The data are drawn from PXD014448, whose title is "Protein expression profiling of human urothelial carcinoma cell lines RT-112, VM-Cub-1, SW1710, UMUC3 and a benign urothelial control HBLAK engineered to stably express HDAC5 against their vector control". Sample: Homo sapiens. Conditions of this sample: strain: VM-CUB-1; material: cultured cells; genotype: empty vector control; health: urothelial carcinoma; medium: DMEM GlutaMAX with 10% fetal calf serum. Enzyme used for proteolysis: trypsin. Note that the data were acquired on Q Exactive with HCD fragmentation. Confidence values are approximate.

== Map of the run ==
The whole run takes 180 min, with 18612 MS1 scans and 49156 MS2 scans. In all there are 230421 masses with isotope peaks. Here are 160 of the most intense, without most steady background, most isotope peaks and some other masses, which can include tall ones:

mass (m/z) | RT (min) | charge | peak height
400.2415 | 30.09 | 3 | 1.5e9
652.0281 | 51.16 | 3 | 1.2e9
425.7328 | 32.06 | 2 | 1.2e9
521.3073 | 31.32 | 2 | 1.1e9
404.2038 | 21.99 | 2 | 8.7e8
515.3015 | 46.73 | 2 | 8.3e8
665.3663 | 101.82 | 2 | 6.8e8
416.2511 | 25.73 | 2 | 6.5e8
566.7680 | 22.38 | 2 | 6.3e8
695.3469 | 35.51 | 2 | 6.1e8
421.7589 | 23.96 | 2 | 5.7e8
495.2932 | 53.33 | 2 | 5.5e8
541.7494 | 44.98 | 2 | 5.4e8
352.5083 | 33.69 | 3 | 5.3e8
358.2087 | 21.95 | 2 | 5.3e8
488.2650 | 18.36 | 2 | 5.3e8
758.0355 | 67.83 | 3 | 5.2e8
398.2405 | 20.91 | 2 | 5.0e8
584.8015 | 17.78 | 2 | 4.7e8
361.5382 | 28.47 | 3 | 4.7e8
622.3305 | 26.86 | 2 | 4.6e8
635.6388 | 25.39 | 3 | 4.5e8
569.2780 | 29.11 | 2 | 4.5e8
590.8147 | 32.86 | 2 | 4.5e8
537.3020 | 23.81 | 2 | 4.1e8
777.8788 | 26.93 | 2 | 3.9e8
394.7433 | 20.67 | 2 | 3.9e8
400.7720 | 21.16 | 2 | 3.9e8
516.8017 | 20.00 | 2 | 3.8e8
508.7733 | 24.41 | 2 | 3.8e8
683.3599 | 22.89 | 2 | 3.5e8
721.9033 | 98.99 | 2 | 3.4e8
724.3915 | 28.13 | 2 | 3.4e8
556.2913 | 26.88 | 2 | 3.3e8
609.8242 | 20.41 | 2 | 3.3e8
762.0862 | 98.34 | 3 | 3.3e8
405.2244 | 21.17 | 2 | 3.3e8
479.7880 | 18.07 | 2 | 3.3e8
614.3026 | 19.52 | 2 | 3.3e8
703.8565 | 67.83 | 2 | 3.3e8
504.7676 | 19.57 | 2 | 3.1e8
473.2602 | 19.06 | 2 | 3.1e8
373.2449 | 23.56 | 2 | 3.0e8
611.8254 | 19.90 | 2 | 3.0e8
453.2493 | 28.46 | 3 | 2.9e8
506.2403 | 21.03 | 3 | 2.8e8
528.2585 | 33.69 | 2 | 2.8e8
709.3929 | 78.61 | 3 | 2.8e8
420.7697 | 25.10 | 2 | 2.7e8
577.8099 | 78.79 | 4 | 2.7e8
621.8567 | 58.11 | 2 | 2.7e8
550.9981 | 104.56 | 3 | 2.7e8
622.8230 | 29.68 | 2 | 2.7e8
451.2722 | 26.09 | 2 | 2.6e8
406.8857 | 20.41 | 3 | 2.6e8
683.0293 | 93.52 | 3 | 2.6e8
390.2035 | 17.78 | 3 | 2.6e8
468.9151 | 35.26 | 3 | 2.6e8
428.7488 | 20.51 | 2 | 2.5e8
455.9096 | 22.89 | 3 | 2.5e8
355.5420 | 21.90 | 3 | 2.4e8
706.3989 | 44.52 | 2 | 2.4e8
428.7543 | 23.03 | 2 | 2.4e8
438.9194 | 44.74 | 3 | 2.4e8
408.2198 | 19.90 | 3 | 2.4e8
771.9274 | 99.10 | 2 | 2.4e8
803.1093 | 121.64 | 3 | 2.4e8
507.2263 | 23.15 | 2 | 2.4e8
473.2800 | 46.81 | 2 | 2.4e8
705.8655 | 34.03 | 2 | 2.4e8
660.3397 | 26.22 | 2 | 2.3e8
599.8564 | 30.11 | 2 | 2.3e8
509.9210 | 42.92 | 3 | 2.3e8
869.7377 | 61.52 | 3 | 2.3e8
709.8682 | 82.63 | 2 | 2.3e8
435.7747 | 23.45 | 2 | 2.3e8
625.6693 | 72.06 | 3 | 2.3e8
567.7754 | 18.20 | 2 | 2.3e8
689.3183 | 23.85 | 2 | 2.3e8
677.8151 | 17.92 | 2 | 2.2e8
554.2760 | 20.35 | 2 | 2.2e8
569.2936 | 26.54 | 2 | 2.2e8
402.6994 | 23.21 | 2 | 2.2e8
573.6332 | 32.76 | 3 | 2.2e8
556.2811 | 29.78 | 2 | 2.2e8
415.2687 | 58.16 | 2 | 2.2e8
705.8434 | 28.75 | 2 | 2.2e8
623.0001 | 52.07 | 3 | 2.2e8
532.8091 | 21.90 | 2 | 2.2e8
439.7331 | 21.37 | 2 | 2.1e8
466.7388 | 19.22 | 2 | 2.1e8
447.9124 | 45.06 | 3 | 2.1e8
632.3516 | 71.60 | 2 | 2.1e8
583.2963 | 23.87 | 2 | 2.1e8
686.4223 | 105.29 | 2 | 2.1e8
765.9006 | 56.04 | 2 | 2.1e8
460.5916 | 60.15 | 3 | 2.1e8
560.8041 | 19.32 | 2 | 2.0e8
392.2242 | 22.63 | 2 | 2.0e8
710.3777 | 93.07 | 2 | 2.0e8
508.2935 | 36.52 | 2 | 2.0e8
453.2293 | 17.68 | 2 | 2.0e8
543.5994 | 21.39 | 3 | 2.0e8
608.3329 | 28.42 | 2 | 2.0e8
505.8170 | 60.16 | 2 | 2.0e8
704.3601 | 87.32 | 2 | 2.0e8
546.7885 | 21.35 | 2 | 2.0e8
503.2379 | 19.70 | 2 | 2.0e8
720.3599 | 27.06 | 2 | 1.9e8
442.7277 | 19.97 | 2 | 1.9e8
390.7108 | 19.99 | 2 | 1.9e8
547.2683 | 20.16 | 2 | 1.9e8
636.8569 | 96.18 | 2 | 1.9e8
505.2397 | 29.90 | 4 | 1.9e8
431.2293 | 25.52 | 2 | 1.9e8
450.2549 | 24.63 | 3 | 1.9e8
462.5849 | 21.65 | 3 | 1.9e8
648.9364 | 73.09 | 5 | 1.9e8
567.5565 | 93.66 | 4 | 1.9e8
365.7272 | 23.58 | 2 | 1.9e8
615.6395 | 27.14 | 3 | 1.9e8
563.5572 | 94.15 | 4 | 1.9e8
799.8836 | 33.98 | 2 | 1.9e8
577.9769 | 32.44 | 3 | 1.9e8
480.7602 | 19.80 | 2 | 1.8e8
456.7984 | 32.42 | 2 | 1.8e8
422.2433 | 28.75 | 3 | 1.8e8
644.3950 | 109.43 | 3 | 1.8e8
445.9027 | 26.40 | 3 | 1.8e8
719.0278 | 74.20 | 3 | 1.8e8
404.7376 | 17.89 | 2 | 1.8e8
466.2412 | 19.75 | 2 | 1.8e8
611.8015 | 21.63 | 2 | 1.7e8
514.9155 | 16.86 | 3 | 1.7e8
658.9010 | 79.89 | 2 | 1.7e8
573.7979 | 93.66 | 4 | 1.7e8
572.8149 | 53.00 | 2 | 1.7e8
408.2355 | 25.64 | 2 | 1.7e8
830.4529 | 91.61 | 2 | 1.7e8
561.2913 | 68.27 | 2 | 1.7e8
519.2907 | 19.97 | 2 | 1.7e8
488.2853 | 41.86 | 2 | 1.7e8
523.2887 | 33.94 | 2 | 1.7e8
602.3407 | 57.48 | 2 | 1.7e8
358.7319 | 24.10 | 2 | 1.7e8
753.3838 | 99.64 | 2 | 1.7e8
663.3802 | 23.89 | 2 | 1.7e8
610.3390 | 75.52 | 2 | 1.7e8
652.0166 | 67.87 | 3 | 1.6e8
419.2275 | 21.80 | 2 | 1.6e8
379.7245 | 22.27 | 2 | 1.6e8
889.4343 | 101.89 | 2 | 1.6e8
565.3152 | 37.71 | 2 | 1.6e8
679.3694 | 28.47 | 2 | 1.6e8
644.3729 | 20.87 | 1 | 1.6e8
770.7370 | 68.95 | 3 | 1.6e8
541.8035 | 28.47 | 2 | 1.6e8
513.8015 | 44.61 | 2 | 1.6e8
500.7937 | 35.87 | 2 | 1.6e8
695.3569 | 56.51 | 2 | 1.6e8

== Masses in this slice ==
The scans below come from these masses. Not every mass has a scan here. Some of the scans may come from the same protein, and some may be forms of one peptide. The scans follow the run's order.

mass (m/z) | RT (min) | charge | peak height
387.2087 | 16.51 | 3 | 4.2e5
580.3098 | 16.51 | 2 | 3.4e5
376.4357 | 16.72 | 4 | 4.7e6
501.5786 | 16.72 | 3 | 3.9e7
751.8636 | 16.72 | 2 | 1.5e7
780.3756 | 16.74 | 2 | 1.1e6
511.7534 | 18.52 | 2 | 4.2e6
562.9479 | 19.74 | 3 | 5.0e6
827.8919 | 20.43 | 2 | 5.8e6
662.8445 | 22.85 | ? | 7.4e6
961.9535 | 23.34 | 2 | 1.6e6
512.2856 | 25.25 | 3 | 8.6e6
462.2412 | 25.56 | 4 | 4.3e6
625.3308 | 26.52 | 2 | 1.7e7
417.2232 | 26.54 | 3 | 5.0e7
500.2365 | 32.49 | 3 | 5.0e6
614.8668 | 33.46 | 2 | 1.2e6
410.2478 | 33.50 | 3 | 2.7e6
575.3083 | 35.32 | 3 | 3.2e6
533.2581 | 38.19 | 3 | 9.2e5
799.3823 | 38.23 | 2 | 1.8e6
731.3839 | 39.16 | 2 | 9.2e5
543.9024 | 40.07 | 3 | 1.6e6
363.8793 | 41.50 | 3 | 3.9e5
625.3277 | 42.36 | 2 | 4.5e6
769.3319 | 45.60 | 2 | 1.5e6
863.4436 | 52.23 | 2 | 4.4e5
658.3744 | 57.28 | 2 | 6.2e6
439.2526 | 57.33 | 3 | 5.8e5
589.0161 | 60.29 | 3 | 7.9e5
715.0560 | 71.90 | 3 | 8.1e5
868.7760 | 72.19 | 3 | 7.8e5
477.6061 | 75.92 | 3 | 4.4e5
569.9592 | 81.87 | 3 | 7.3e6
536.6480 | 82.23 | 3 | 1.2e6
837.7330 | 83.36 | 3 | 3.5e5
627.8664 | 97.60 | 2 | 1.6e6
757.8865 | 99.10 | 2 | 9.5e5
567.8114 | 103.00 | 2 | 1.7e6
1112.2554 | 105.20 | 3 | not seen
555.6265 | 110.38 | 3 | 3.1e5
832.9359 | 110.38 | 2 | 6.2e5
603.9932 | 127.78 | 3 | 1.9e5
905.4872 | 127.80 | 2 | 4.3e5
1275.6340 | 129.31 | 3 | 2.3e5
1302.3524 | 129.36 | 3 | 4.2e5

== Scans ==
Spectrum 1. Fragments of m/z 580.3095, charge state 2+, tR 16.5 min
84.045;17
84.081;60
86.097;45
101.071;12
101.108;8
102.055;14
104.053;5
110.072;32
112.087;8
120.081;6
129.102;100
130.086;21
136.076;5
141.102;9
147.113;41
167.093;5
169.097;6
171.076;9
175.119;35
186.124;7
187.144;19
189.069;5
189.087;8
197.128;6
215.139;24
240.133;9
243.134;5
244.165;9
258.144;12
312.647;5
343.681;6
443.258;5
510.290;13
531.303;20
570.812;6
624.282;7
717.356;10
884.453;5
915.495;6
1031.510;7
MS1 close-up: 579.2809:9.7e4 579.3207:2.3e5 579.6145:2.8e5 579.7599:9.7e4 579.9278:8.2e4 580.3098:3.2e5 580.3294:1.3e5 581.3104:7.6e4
Sequence: KGEKPC[+57.0215]ALEK - 99%
Source protein: Transcriptional regulator ATRX (ATRX, P46100)
Peak identities: E-H2O immonium at 84.05, K-NH3 immonium at 84.08, L/I immonium at 86.10, a1 at 101.11, E immonium at 102.06, y1-H2O at 129.10, y1-NH3 at 130.09, y1 at 147.11, b2-NH3 at 169.10, b2 at 186.12, y2-H2O at 258.14, b4 at 443.26, y6 at 717.36, b8 at 884.45, y9 at 1031.51

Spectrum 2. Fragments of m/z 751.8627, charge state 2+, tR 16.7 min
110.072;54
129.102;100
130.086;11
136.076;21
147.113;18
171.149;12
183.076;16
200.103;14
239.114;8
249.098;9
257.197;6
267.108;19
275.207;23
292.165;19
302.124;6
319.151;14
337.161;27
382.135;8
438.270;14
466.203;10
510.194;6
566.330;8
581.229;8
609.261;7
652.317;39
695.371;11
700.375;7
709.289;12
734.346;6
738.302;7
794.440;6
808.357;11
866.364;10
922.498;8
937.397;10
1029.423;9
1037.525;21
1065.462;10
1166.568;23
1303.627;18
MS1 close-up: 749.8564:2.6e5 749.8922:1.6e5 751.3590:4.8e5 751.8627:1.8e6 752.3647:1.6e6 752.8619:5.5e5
Sequence: AQHEDQVEQYKK - 99%
Source protein: Prelamin-A/C (LMNA, P02545)
Peak identities: H immonium at 110.07, y1-H2O at 129.10, y1-NH3 at 130.09, Y immonium at 136.08, y1 at 147.11, b2-NH3 at 183.08, b2 at 200.10, HE-CO internal at 239.11, HE-H2O internal at 249.10, y2-H2O at 257.20, HE internal at 267.11, y2 at 275.21, YK internal at 292.17, b3-H2O at 319.15, b3 at 337.16, HED internal at 382.14, y3 at 438.27, b4 at 466.20, QHED internal at 510.19, y4 at 566.33, b5 at 581.23, y10++ at 652.32, y5 at 695.37, b6 at 709.29, y6 at 794.44, b7 at 808.36, y7 at 922.50, b8 at 937.40, y8 at 1037.53, b9 at 1065.46, y9 at 1166.57, y10 at 1303.63

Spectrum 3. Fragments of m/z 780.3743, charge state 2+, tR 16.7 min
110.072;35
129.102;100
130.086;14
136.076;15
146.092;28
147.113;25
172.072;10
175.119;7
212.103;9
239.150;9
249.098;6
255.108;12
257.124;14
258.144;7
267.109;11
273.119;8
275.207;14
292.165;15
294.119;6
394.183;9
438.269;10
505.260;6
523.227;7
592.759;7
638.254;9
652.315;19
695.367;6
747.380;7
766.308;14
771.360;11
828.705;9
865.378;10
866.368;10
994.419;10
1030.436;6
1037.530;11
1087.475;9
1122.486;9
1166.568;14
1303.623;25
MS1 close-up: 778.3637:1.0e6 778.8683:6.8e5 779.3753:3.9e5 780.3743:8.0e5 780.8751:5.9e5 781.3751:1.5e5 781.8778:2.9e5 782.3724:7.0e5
Compared with scan 2, the neutral mass is about 57.02 Da heavier. Recurring here: scan 2's y1, y2, y3, y5, y8, y9, y10 and y10++. Shifted by that mass: scan 2's b2 to 257.12, b3 to 394.18, b4 to 523.23, b5 to 638.25, b6 to 766.31.
Sequence: [+57.0215]-AQHEDQVEQYKK - 70%; or another sequence or form - 30%
Source protein: Prelamin-A/C (LMNA, P02545), if the peptide is right
Peak identities: H immonium at 110.07, y1-H2O at 129.10, y1-NH3 at 130.09, Y immonium at 136.08, y1 at 147.11, HE-H2O internal at 249.10, b2 at 257.12, HE internal at 267.11, y2 at 275.21, YK internal at 292.17, b3 at 394.18, y3 at 438.27, b4 at 523.23, b5 at 638.25, y10++ at 652.32, y5 at 695.37, b6 at 766.31, parent-H2O++ at 771.36, b7 at 865.38, b8 at 994.42, y8 at 1037.53, b9 at 1122.49, y9 at 1166.57, y10 at 1303.62

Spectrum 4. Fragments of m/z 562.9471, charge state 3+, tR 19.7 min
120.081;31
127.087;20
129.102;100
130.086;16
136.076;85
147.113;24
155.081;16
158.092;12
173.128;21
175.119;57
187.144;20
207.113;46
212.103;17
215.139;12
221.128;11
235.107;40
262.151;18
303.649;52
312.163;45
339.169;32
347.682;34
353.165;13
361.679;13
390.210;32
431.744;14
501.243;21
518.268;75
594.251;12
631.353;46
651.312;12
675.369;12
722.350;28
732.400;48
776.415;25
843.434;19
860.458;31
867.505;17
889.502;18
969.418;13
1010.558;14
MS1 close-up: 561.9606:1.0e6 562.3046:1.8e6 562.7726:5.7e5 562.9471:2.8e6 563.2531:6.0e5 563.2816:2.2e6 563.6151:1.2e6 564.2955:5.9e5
Sequence: QIFSGGDQTFVLC[+57.0215]SK - 60%; or another sequence or form - 40%
Source protein: Probable E3 ubiquitin-protein ligase HERC3 (HERC3, Q15034), if the peptide is right
Peak identities: F immonium at 120.08, y1-H2O at 129.10, y1-NH3 at 130.09, y1 at 147.11

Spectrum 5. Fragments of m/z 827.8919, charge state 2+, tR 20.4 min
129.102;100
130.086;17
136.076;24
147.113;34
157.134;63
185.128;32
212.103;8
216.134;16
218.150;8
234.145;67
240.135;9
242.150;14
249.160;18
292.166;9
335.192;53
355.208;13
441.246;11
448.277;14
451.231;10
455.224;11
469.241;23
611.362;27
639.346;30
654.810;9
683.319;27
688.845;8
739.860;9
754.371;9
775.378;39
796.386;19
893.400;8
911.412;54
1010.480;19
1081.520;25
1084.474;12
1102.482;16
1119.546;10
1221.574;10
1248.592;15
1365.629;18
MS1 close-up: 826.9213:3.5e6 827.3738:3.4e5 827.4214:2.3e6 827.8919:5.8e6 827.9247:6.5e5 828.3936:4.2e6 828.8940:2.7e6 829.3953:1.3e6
Sequence: ALGSGM[+57.0215]AVDC[+57.0215]STLTSK - 50%; or [+57.0215]-ALGSGMAVDC[+57.0215]STLTSK - 10%; or another sequence or form - 40%
Source protein: Tumor-associated calcium signal transducer 2 (TACSTD2, P09758), if the peptide is right
Peak identities (best match): y1-H2O at 129.10, y1-NH3 at 130.09, y1 at 147.11, a2 at 157.13, b2 at 185.13, y2-H2O at 216.13, y2 at 234.15, b3 at 242.15, y3 at 335.19, y4 at 448.28, y7 at 796.39, y8-H2O at 893.40, y8 at 911.41, y9 at 1010.48, y10 at 1081.52

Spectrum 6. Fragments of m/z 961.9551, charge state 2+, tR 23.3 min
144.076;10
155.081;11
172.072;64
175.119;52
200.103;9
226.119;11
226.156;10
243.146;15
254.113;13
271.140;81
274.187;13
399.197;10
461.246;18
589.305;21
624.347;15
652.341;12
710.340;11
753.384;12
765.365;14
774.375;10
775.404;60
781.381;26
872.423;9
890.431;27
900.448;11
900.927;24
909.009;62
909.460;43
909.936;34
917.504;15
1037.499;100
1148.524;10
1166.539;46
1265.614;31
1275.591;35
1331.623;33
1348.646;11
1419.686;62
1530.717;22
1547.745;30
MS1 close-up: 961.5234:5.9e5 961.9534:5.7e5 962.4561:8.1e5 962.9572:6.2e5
Sequence: unassigned

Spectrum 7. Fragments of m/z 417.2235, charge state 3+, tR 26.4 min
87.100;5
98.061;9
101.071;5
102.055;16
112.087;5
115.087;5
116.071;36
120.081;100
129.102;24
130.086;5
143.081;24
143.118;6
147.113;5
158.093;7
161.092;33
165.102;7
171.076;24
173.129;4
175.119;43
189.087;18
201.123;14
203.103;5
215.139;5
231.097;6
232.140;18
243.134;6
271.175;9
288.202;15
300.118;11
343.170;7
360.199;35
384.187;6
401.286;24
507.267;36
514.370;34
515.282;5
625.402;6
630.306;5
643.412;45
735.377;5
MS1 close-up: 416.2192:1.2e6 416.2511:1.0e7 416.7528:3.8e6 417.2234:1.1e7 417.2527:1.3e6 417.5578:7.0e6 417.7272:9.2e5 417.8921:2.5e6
Sequence: DIKGESLFQGR - 99%
Source protein: Tumor-associated calcium signal transducer 2 (TACSTD2, P09758)
Peak identities: Q immonium at 101.07, E immonium at 102.06, R-NH3 immonium at 112.09, F immonium at 120.08, y1-NH3 at 158.09, y1 at 175.12, a2 at 201.12, y2 at 232.14, y3-NH3 at 343.17, y3 at 360.20, y4 at 507.27, b6 at 630.31

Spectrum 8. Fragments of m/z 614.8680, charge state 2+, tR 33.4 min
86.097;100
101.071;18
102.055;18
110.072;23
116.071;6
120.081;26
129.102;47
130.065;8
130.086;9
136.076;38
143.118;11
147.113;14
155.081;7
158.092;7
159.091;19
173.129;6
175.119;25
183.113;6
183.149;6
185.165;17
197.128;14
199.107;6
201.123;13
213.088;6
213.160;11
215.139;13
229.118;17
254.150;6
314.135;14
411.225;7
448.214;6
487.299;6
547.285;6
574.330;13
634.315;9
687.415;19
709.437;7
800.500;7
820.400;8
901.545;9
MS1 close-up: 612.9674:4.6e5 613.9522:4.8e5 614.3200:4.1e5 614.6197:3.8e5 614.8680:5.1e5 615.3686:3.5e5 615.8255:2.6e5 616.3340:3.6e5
Sequence: LDVTILSPSRK - 99%
Source protein: Filamin-B (FLNB, O75369)
Peak identities: L/I immonium at 86.10, y1-H2O at 129.10, y1-NH3 at 130.09, y1 at 147.11, a2 at 201.12, b2 at 229.12, b4-H2O at 411.23, y4 at 487.30, y5 at 574.33, y6 at 687.42, y7 at 800.50, y8 at 901.55

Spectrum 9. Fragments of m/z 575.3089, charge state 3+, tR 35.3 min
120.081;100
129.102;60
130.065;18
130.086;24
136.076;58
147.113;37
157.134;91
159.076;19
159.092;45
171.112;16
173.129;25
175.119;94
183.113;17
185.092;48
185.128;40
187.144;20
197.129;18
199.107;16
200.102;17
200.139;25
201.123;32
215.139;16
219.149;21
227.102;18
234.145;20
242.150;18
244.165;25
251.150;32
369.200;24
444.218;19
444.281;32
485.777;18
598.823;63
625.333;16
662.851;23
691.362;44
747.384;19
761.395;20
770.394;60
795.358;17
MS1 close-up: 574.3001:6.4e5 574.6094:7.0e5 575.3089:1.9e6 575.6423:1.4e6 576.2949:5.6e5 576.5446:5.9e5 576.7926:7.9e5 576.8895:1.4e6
Sequence: ALGTGGAPELGSLRPGDR - 99%
Source protein: Protein FAM83C (FAM83C, Q9BQN1)
Peak identities: a2 at 157.13, y1 at 175.12, b2 at 185.13, b3 at 242.15, y4 at 444.22, y9++ at 485.78, y11++ at 598.82, b8 at 625.33, y13++ at 662.85, y14++ at 691.36, y16-H2O++ at 761.40, y16++ at 770.39

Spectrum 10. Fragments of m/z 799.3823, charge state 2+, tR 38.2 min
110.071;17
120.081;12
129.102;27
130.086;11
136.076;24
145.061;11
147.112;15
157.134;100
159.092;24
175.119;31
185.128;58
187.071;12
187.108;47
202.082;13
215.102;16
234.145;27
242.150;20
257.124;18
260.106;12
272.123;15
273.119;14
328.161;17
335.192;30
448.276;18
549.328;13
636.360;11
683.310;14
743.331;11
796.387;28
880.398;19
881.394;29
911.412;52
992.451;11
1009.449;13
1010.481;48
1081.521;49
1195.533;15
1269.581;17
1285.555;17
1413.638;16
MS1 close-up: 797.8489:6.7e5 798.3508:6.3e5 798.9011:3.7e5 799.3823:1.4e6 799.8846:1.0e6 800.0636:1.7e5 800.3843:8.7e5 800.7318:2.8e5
Sequence: ALGSGMAVDC[+57.0215]STLTSK - 99%
Source protein: Tumor-associated calcium signal transducer 2 (TACSTD2, P09758)
Peak identities: y1-H2O at 129.10, y1-NH3 at 130.09, GS internal at 145.06, y1 at 147.11, a2 at 157.13, b2 at 185.13, VD-CO internal at 187.11, GSG internal at 202.08, VD internal at 215.10, y2 at 234.15, b3 at 242.15, GMA internal at 260.11, y3 at 335.19, y4 at 448.28, y5 at 549.33, y6 at 636.36, y7 at 796.39, y8 at 911.41, y9 at 1010.48, y10 at 1081.52, y11-NH3 at 1195.53, y12 at 1269.58, y14 at 1413.64

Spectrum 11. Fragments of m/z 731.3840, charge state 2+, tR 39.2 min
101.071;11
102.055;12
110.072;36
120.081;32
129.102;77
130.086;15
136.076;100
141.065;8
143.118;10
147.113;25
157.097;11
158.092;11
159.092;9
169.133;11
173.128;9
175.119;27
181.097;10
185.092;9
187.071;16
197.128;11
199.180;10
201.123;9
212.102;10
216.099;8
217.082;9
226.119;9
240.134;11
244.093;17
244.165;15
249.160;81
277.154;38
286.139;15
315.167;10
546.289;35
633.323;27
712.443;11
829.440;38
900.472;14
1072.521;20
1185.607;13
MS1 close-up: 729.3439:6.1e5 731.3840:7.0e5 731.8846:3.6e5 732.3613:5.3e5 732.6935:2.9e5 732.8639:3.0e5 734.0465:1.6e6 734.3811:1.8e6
Sequence: YLLGDAPVSPSSQK - 99%
Source protein: Telomeric repeat-binding factor 2-interacting protein 1 (TERF2IP, Q9NYB0)
Peak identities: Q immonium at 101.07, y1-H2O at 129.10, y1-NH3 at 130.09, Y immonium at 136.08, y1 at 147.11, SP-CO internal at 157.10, PV-CO internal at 169.13, SP internal at 185.09, DA internal at 187.07, PV internal at 197.13, SQ internal at 216.10, GDA internal at 244.09, a2 at 249.16, b2 at 277.15, LGD internal at 286.14, y5 at 546.29, b6 at 633.32, b8 at 829.44, y9 at 900.47, y11 at 1072.52, y12 at 1185.61

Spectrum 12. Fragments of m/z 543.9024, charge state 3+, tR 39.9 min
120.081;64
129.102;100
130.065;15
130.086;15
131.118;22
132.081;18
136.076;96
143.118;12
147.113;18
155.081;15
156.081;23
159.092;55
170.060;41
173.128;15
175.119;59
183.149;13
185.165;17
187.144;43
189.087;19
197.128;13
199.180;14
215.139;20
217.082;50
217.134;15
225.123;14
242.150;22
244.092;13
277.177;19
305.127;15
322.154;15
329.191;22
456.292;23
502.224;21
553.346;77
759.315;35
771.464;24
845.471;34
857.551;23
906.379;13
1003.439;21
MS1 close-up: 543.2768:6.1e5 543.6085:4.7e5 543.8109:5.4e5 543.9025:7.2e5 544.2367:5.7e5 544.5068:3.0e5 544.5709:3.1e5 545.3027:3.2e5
Sequence: WYYNPFSEHC[+57.0215]AR - 90%
Source protein: Kunitz-type protease inhibitor 1 (SPINT1, O43278)
Peak identities: F immonium at 120.08, Y immonium at 136.08, W immonium at 159.09, y1 at 175.12, a2 at 322.15, y8++ at 502.22, y6 at 759.32, y7 at 906.38, y8 at 1003.44

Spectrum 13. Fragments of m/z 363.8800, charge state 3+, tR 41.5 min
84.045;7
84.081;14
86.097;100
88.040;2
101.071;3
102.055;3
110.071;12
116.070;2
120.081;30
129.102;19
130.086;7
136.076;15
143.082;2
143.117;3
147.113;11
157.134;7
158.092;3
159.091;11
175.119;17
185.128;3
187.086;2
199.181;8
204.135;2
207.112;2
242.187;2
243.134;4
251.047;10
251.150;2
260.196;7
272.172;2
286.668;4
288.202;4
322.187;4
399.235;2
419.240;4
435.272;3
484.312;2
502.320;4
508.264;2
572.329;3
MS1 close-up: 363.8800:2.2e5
Sequence: LALGYHFLR - 98%
Source protein: UV-stimulated scaffold protein A (UVSSA, Q2YD98)
Peak identities: L/I immonium at 86.10, H immonium at 110.07, F immonium at 120.08, Y immonium at 136.08, a2 at 157.13, y1-NH3 at 158.09, y1 at 175.12, b2 at 185.13, y4++ at 286.67, y2 at 288.20, y3 at 435.27, y4 at 572.33

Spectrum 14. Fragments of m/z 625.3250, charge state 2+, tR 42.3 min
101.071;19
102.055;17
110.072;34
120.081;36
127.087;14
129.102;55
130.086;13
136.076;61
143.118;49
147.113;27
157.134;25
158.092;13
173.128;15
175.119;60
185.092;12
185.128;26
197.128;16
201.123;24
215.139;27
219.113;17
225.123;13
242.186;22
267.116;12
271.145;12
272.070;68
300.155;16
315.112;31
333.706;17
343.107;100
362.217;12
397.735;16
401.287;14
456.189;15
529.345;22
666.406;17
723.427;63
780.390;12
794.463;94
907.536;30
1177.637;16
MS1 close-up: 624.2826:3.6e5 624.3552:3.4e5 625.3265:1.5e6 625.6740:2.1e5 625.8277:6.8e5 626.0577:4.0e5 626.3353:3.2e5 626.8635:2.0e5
Sequence: DIKGESLFQGR - 55%; or another sequence or form - 45%
Source protein: Tumor-associated calcium signal transducer 2 (TACSTD2, P09758), if the peptide is right
Peak identities: Q immonium at 101.07, E immonium at 102.06, F immonium at 120.08, y1-NH3 at 158.09, y1 at 175.12, a2 at 201.12

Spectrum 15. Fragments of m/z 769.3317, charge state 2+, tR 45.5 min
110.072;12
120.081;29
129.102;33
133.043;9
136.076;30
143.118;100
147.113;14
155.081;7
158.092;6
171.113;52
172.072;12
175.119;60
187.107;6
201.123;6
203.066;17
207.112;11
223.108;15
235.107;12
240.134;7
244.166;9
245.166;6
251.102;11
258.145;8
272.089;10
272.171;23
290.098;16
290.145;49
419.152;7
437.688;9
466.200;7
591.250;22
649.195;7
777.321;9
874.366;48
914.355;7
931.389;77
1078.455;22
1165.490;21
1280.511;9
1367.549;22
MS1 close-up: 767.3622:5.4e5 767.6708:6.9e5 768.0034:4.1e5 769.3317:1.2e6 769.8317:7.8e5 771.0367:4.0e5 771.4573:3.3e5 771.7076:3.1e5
Sequence: AVSDSFGPGEWDDR - 99%
Source protein: Protein lifeguard 3 (TMBIM1, Q969X1)
Peak identities: F immonium at 120.08, a2 at 143.12, GP internal at 155.08, y1-NH3 at 158.09, b2 at 171.11, y1 at 175.12, VS internal at 187.11, SD internal at 203.07, SF-CO internal at 207.11, SF internal at 235.11, b3-H2O at 240.13, b3 at 258.15, SDS-H2O internal at 272.09, SDS internal at 290.10, y2 at 290.15, y7++ at 437.69, y8++ at 466.20, y4 at 591.25, y6 at 777.32, y7 at 874.37, y8-NH3 at 914.36, y8 at 931.39, y9 at 1078.46, y10 at 1165.49, y11 at 1280.51, y12 at 1367.55

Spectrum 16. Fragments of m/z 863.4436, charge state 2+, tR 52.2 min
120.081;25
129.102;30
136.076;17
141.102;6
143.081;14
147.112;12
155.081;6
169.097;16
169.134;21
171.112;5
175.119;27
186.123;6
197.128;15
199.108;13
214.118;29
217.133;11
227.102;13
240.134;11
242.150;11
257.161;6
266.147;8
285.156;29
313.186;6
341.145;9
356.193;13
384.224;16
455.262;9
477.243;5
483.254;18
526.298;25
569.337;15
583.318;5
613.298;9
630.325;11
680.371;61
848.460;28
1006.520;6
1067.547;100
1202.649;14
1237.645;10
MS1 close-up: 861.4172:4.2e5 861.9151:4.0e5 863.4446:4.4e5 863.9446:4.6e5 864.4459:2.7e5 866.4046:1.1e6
Sequence: FPENGLPGSQEPSPLR at M+1 - 55%; or FPEN[+0.9840]GLPGSQEPSPLR - 10%; or another sequence or form - 35%
Source protein: Protein FAM83C (FAM83C, Q9BQN1), if the peptide is right
Peak identities (best match): F immonium at 120.08, y1 at 175.12, a2 at 217.13, NGL internal at 285.16, PEN internal at 341.15, y4-NH3 at 455.26, y9-NH3++ at 477.24, y5 at 569.34, y6-H2O at 680.37, y10 at 1067.55, y12 at 1237.65

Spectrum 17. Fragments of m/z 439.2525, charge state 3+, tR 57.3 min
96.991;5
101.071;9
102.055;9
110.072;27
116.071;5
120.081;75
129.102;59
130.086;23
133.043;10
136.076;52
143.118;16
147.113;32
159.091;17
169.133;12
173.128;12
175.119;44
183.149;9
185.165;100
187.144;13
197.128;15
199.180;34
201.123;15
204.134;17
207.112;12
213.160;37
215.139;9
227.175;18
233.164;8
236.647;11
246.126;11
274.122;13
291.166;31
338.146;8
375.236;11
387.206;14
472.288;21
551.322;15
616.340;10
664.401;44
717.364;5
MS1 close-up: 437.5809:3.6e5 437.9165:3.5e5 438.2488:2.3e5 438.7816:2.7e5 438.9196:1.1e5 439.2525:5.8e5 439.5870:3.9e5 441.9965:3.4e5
Sequence: LIC[+57.0215]LVTGSPSIR - 99%
Source protein: Aspartate--tRNA ligase, mitochondrial (DARS2, Q6PI48)
Peak identities: C(cam) immonium at 133.04, y1 at 175.12, a2 at 199.18, b2 at 227.18, y4++ at 236.65, y3 at 375.24, b3 at 387.21, y4 at 472.29, y6 at 616.34

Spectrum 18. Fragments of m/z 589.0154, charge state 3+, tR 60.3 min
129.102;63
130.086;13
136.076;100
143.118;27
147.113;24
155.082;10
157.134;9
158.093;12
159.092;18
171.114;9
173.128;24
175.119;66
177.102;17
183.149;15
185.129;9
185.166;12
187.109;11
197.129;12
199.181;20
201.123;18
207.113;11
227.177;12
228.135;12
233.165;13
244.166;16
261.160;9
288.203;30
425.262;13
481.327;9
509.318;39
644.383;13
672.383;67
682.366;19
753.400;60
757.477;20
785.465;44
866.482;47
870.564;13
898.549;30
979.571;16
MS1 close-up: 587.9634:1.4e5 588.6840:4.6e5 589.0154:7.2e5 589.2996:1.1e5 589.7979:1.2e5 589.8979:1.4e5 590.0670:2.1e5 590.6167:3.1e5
Sequence: RGVPVYLLLAQEHLR at M+1 - 99%
Source protein: Protein FAM83C (FAM83C, Q9BQN1)
Peak identities: Y immonium at 136.08, LA-CO internal at 157.13, y1-NH3 at 158.09, y1 at 175.12, LA internal at 185.13, VP internal at 197.13, LL-CO internal at 199.18, LL internal at 227.18, y2 at 288.20, y3 at 425.26, a5 at 481.33, b5 at 509.32, a6 at 644.38, b6 at 672.38, y5 at 682.37, y6 at 753.40, a7 at 757.48, b7 at 785.47, y7 at 866.48, b8 at 898.55, y8 at 979.57

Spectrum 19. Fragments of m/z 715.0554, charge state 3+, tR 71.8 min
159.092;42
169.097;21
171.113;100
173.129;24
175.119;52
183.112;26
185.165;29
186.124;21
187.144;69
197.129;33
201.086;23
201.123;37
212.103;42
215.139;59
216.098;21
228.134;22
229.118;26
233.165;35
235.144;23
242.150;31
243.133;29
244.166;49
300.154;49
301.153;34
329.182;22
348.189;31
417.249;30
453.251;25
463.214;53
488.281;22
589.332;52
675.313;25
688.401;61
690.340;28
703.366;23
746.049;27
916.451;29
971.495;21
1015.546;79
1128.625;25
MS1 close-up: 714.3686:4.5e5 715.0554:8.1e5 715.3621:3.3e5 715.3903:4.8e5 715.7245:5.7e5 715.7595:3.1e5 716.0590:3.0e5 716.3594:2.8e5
Sequence: [+57.0215]-DKYPNLQVIGGNVVTAAQAK - 30%; or DK[+57.0215]YPNLQVIGGNVVTAAQAK - 5%; or another sequence or form - 65%
Source protein: Inosine-5'-monophosphate dehydrogenase 2 (IMPDH2, P12268), if the peptide is right
Peak identities (best match): y2-NH3 at 201.12, IGG internal at 228.13, b2 at 301.15, y3-NH3 at 329.18, y4 at 417.25, y5 at 488.28, y6 at 589.33, b5 at 675.31, y7 at 688.40, b7 at 916.45, y11 at 1015.55, b9 at 1128.63

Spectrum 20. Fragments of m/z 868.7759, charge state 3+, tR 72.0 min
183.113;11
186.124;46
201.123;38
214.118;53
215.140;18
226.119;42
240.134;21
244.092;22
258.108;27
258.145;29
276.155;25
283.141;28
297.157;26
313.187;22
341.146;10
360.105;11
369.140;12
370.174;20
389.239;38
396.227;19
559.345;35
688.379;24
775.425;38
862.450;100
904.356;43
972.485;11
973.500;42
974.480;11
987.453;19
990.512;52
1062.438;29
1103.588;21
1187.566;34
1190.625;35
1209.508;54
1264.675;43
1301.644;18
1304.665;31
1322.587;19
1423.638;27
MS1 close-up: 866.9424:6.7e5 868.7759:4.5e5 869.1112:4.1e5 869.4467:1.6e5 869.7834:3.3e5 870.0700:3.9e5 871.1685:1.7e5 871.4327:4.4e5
Sequence: LSGPQAFDKNEINSLQSSEGLLEK - 99%
Source protein: Mediator of RNA polymerase II transcription subunit 17 (MED17, Q9NVC6)
Peak identities: b2-H2O at 183.11, b2 at 201.12, PQ internal at 226.12, b3-H2O at 240.13, NE internal at 244.09, b3 at 258.15, y2 at 276.16, GPQ internal at 283.14, PQA internal at 297.16, SGPQ internal at 370.17, y3 at 389.24, y5 at 559.35, y6 at 688.38, y7 at 775.43, y8 at 862.45, y9-H2O at 972.49, y9 at 990.51, y10 at 1103.59, b11 at 1187.57, y11 at 1190.63, y12 at 1304.67

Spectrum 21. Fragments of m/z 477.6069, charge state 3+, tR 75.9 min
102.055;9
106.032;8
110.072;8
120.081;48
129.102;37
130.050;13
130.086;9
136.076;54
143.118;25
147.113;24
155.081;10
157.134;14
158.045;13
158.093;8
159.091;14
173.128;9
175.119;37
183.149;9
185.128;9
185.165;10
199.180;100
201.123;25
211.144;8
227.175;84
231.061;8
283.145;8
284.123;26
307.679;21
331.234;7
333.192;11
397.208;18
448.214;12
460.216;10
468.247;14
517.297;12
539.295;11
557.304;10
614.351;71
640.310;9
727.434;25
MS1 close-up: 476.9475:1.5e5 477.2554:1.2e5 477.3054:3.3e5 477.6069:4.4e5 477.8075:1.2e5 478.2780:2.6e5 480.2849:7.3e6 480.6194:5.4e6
Sequence: ERGITIDISLWK - 90%
Source protein: Elongation factor 1-alpha 1 (EEF1A1, P68104) (or a close relative)
Peak identities: a1 at 102.06, y1-H2O at 129.10, y1-NH3 at 130.09, y1 at 147.11, W immonium at 159.09, y2 at 333.19, b5-H2O at 539.30, b5 at 557.30

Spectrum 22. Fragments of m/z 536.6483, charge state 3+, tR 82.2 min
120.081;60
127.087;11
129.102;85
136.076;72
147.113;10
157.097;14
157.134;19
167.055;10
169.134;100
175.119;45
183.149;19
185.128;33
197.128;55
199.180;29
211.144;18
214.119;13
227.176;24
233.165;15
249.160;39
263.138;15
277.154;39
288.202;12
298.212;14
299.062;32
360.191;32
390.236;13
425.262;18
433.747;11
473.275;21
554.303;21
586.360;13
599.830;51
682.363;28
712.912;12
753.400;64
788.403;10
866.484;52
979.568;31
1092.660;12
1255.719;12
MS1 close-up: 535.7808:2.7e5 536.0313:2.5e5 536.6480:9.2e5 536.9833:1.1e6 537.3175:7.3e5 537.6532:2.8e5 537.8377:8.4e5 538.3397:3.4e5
Sequence: GVPVYLLLAQEHLR - 99%
Source protein: Protein FAM83C (FAM83C, Q9BQN1)
Peak identities: a2 at 129.10, Y immonium at 136.08, b2 at 157.10, LA-CO internal at 157.13, VP-CO internal at 169.13, y1 at 175.12, LA internal at 185.13, VP internal at 197.13, LL-CO internal at 199.18, LL internal at 227.18, YL-CO internal at 249.16, VY internal at 263.14, YL internal at 277.15, y2 at 288.20, LLA internal at 298.21, PVY internal at 360.19, YLL internal at 390.24, y3 at 425.26, y7++ at 433.75, PVYL internal at 473.28, y4 at 554.30, PVYLL internal at 586.36, y5 at 682.36, y6 at 753.40, y7 at 866.48, y8 at 979.57, y9 at 1092.66, y10 at 1255.72

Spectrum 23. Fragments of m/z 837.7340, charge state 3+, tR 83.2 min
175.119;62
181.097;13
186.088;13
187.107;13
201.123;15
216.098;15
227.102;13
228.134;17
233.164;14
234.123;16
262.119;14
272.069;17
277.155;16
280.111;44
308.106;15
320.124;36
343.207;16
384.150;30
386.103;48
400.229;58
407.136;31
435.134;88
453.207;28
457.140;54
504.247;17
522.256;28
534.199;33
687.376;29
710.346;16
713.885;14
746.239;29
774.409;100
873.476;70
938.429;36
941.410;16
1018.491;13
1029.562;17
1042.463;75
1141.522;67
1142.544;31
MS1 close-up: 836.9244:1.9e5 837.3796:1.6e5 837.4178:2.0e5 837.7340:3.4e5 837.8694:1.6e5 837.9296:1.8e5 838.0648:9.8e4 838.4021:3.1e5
Sequence: SSYLALPGGGDC[+57.0215]SDTGVVSSSLGPAR at M+1 - 90%
Source protein: Protein FAM83C (FAM83C, Q9BQN1)
Peak identities: y1 at 175.12, b3-H2O at 320.12, y3 at 343.21, PGGGD internal at 384.15, y4 at 400.23, b5-H2O at 504.25, b5 at 522.26, y7 at 687.38, y8 at 774.41, y9 at 873.48, y20++ at 938.43, b11 at 1018.49, y11 at 1029.56

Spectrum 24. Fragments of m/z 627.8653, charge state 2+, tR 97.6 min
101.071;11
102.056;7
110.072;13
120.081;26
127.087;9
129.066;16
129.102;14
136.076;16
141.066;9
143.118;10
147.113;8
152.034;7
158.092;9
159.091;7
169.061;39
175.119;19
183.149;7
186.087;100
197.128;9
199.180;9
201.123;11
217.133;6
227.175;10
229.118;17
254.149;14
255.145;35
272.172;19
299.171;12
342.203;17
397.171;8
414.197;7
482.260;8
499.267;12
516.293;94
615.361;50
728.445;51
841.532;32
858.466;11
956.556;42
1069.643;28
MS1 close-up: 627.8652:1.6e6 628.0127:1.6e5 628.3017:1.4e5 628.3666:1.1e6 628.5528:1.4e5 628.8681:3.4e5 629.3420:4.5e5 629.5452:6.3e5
Sequence: GQLDLLVPFPR - 99%
Source protein: Protein FAM83C (FAM83C, Q9BQN1)
Peak identities: Q immonium at 101.07, F immonium at 120.08, a2 at 158.09, b2-NH3 at 169.06, y1 at 175.12, b2 at 186.09, VP internal at 197.13, LL-CO internal at 199.18, LD-CO internal at 201.12, LL internal at 227.18, LD internal at 229.12, y2-NH3 at 255.15, y2 at 272.17, b3 at 299.17, LDL internal at 342.20, b4-NH3 at 397.17, b4 at 414.20, y4-NH3 at 499.27, y4 at 516.29, y5 at 615.36, y6 at 728.45, y7 at 841.53, y8 at 956.56, y9 at 1069.64

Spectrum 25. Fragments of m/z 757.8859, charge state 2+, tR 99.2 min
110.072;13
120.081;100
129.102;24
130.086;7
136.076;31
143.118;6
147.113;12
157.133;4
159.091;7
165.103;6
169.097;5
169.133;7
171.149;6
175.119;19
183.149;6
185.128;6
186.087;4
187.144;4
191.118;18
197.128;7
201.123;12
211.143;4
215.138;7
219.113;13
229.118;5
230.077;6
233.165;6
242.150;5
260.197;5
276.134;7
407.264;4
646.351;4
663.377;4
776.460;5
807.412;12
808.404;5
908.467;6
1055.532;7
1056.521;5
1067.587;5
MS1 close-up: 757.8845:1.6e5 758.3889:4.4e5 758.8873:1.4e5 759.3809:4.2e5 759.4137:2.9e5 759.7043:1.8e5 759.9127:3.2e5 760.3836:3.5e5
Sequence: FANDGSFLQQFLK - 99%
Source protein: SURP and G-patch domain-containing protein 1 (SUGP1, Q8IWZ8)
Peak identities: F immonium at 120.08, y1-H2O at 129.10, y1-NH3 at 130.09, y1 at 147.11, AN internal at 186.09, a2 at 191.12, b2 at 219.11, ND internal at 230.08, LQ internal at 242.15, y2 at 260.20, QF internal at 276.13, y3 at 407.26, y5-NH3 at 646.35, y5 at 663.38, y6 at 776.46, y9 at 1067.59

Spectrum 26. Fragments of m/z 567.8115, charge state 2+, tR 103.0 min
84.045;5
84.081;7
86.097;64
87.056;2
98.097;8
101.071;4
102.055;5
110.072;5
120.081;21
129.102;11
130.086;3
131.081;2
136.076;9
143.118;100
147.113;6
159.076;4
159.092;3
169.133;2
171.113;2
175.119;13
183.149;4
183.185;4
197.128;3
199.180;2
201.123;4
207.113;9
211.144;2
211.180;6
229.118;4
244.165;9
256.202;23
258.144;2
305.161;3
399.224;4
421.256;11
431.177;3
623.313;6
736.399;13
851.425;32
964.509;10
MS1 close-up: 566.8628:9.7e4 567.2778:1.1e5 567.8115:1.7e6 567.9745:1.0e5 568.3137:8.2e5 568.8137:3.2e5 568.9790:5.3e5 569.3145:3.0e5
Sequence: [+57.0215]-IIDISDVFR - 90%
Source protein: Aspartate--tRNA ligase, mitochondrial (DARS2, Q6PI48)
Peak identities: L/I immonium at 86.10, F immonium at 120.08, a1 at 143.12, b1 at 171.11, y1 at 175.12, IS internal at 201.12, ID internal at 229.12, a2 at 256.20, y2-NH3 at 305.16, b3 at 399.22, y3 at 421.26, DISD internal at 431.18, y5 at 623.31, y6 at 736.40, y7 at 851.43, y8 at 964.51

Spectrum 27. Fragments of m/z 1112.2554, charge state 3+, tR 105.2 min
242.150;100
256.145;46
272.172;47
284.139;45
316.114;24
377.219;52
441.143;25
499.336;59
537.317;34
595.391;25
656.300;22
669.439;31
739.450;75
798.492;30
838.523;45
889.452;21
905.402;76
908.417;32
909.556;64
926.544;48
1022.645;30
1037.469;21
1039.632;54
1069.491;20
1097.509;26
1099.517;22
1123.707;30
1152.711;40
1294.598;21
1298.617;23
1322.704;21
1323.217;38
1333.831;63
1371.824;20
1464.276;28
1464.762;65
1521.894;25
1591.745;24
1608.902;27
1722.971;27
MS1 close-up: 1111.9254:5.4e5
Sequence: LGAYPWSQSSPALNHNSTSPLTLAVGSPLLPR at M+3 - 80%; or LGAYPWSQSSPALN[+0.9840]HNSTSPLTLAVGSPLLPR at M+2 - 5%; or another sequence or form - 15%
Source protein: Protein FAM83C (FAM83C, Q9BQN1)
Peak identities (best match): b3 at 242.15, y2 at 272.17, y5 at 595.39, y7 at 739.45, y8 at 838.52, y9 at 909.56, y10 at 1022.65, y26++ at 1322.70, y26++ isotope at 1323.22, y13 at 1333.83, y28++ at 1464.28, y15 at 1521.89, b15-H2O at 1591.75, y16 at 1608.90, y17 at 1722.97

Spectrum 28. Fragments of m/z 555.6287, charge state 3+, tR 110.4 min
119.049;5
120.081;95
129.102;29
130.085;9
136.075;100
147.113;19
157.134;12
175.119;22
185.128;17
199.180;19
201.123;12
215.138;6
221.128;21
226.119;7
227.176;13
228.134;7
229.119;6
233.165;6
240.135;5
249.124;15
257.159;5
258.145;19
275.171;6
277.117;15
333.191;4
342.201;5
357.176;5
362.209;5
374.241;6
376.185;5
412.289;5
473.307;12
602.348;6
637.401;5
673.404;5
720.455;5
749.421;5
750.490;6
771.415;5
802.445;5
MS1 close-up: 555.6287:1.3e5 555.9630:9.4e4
Sequence: TFIIDYYFEVVQK - 90%
Source protein: Copine-3 (CPNE3, O75131)
Peak identities: F immonium at 120.08, y1-H2O at 129.10, y1-NH3 at 130.09, Y immonium at 136.08, y1 at 147.11, II-CO internal at 199.18, ID-CO internal at 201.12, a2 at 221.13, II internal at 227.18, VQ internal at 228.13, ID internal at 229.12, b2 at 249.12, y2-H2O at 257.16, y2-NH3 at 258.15, y2 at 275.17, FE internal at 277.12, IID internal at 342.20, b3 at 362.21, y3 at 374.24, FEV internal at 376.19, y4 at 473.31, y5 at 602.35, y6 at 749.42
Looks chimeric with: KGLLPQILENLLSAR/3 at m/z 555.68, with y1 at 175.12, y3 at 333.19, b4 at 412.29, b6 at 637.40, b7 at 750.49, y7 at 802.45

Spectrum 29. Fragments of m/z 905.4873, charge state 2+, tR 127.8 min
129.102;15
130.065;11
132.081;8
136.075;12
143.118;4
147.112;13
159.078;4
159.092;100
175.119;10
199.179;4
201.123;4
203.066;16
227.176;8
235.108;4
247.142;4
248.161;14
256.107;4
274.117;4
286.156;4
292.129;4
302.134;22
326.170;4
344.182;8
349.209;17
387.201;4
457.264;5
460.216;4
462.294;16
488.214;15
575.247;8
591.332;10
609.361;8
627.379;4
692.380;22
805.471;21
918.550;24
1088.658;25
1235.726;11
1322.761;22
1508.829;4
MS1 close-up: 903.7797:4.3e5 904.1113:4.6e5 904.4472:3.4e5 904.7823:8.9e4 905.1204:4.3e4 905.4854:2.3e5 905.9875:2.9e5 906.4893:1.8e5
Sequence: SDVWSFGILLTELTTK - 99%
Source protein: Proto-oncogene tyrosine-protein kinase Src (SRC, P12931)
Peak identities: y1-H2O at 129.10, y1 at 147.11, W immonium at 159.09, IL-CO internal at 199.18, b2 at 203.07, IL internal at 227.18, SF internal at 235.11, y2 at 248.16, WS-H2O internal at 256.11, WS internal at 274.12, VW internal at 286.16, SFG internal at 292.13, b3 at 302.13, LTE-H2O internal at 326.17, LTE internal at 344.18, y3 at 349.21, LLTE internal at 457.26, a4 at 460.22, y4 at 462.29, b4 at 488.21, b5 at 575.25, y5 at 591.33, y11-H2O++ at 609.36, y6 at 692.38, y7 at 805.47, y8 at 918.55, y10 at 1088.66, y11 at 1235.73, y12 at 1322.76, y13 at 1508.83

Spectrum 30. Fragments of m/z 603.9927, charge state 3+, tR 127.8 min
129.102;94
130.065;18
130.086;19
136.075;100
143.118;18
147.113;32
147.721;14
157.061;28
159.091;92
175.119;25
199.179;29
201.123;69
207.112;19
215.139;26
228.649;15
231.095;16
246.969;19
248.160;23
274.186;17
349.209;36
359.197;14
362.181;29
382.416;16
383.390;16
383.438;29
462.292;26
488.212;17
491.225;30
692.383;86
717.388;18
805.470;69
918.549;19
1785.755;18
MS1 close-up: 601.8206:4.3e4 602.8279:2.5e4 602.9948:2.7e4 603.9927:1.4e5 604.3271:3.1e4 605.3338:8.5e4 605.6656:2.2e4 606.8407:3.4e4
Same neutral mass as scan 29, in a different charge state and at about the same time. Shared peaks include scan 29's b4, y1, y2, y3, y4, y6, y7 and y8.
Sequence: SDVWSFGILLTELTTK - 99%
Source protein: Proto-oncogene tyrosine-protein kinase Src (SRC, P12931)
Peak identities: y1-H2O at 129.10, y1-NH3 at 130.09, y1 at 147.11, W immonium at 159.09, y2 at 248.16, y3 at 349.21, y4 at 462.29, b4 at 488.21, y6 at 692.38, y7 at 805.47, y8 at 918.55

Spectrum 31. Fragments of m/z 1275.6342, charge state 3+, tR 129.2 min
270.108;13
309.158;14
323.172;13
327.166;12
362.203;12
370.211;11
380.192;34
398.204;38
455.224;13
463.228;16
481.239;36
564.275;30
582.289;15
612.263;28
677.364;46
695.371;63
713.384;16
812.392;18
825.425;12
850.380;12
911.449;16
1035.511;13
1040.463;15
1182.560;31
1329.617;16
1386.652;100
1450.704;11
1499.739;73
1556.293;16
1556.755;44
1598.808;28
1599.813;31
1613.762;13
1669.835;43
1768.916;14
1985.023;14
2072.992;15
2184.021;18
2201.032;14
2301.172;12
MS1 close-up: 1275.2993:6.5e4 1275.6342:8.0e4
Sequence: no confident match

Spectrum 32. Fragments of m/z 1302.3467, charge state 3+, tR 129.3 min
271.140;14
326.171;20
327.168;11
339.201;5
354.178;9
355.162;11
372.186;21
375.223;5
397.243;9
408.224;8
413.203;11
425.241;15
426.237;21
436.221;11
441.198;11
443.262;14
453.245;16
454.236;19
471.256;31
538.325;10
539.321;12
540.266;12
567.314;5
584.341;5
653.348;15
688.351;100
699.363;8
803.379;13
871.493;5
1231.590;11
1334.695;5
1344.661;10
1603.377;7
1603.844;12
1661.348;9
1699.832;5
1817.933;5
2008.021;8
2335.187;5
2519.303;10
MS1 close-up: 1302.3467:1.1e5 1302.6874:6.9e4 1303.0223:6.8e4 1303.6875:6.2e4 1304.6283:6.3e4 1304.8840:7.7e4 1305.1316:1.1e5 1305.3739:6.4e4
Sequence: no reliable match

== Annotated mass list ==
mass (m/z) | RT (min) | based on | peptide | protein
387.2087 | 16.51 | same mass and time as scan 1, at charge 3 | KGEKPC[+57.0215]ALEK | ATRX
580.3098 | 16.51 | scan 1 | KGEKPC[+57.0215]ALEK | ATRX
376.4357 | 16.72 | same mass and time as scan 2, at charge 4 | AQHEDQVEQYKK | LMNA
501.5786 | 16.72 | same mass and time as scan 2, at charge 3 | AQHEDQVEQYKK | LMNA
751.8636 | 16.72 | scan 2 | AQHEDQVEQYKK | LMNA
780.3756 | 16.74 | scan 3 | [+57.0215]-AQHEDQVEQYKK (uncertain) | LMNA, if the peptide is right
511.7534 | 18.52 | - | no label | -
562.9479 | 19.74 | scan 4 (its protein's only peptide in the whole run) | QIFSGGDQTFVLC[+57.0215]SK (uncertain) | HERC3, if the peptide is right (rests on one peptide)
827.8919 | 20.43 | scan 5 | ALGSGM[+57.0215]AVDC[+57.0215]STLTSK (only a guess) | TACSTD2, if the peptide is right
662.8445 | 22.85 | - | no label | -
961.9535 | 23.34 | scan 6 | no label | -
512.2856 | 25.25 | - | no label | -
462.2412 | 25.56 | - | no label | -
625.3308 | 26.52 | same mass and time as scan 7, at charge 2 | DIKGESLFQGR | TACSTD2
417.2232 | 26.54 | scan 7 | DIKGESLFQGR | TACSTD2
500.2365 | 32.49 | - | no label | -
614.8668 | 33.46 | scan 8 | LDVTILSPSRK | FLNB
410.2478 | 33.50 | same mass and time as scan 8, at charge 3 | LDVTILSPSRK | FLNB
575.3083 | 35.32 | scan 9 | ALGTGGAPELGSLRPGDR | FAM83C
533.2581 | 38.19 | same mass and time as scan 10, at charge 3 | ALGSGMAVDC[+57.0215]STLTSK | TACSTD2
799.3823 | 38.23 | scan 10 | ALGSGMAVDC[+57.0215]STLTSK | TACSTD2
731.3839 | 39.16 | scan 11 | YLLGDAPVSPSSQK | TERF2IP
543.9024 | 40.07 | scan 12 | WYYNPFSEHC[+57.0215]AR | SPINT1
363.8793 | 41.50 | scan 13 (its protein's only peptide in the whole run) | LALGYHFLR | UVSSA (rests on one peptide)
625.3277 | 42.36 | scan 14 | DIKGESLFQGR (uncertain) | TACSTD2, if the peptide is right
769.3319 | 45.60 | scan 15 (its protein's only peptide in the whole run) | AVSDSFGPGEWDDR | TMBIM1 (rests on one peptide)
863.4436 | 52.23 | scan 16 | FPENGLPGSQEPSPLR at M+1 (uncertain) | FAM83C, if the peptide is right
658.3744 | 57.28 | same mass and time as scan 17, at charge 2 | LIC[+57.0215]LVTGSPSIR | DARS2
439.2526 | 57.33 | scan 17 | LIC[+57.0215]LVTGSPSIR | DARS2
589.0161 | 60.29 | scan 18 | RGVPVYLLLAQEHLR at M+1 | FAM83C
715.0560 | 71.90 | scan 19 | [+57.0215]-DKYPNLQVIGGNVVTAAQAK (only a guess) | IMPDH2, if the peptide is right
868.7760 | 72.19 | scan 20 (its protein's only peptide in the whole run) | LSGPQAFDKNEINSLQSSEGLLEK | MED17 (rests on one peptide)
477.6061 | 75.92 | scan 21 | ERGITIDISLWK | EEF1A1 (or a close relative)
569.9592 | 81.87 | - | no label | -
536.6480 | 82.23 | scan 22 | GVPVYLLLAQEHLR | FAM83C
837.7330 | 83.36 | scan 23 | SSYLALPGGGDC[+57.0215]SDTGVVSSSLGPAR at M+1 | FAM83C
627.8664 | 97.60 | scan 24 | GQLDLLVPFPR | FAM83C
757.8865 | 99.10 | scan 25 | FANDGSFLQQFLK | SUGP1
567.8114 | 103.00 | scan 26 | [+57.0215]-IIDISDVFR | DARS2
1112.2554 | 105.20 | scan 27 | LGAYPWSQSSPALNHNSTSPLTLAVGSPLLPR at M+3 (uncertain) | FAM83C
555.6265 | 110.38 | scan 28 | TFIIDYYFEVVQK | CPNE3
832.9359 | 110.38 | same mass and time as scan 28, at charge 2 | TFIIDYYFEVVQK | CPNE3
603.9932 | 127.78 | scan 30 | SDVWSFGILLTELTTK | SRC
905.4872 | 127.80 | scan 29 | SDVWSFGILLTELTTK | SRC
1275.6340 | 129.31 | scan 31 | no label | -
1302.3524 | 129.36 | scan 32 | no label | -

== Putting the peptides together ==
- Scans 7 and 10: 2 peptides of Tumor-associated calcium signal transducer 2 (TACSTD2, P09758). These scans cover residues 57-72 and 229-239 of its 323 residues. Scans 5 and 14 may belong here too.
- Scans 9, 18, 22, 23, 24 and 27: 6 peptides of Protein FAM83C (FAM83C, Q9BQN1). These scans cover residues 196-210, 360-385, 417-448, 506-516 and 561-578 of its 747 residues. Scan 16 may belong here too.
- Scans 17 and 26: 2 peptides of Aspartate--tRNA ligase, mitochondrial (DARS2, Q6PI48). These scans cover residues 341-349 and 588-599 of its 645 residues.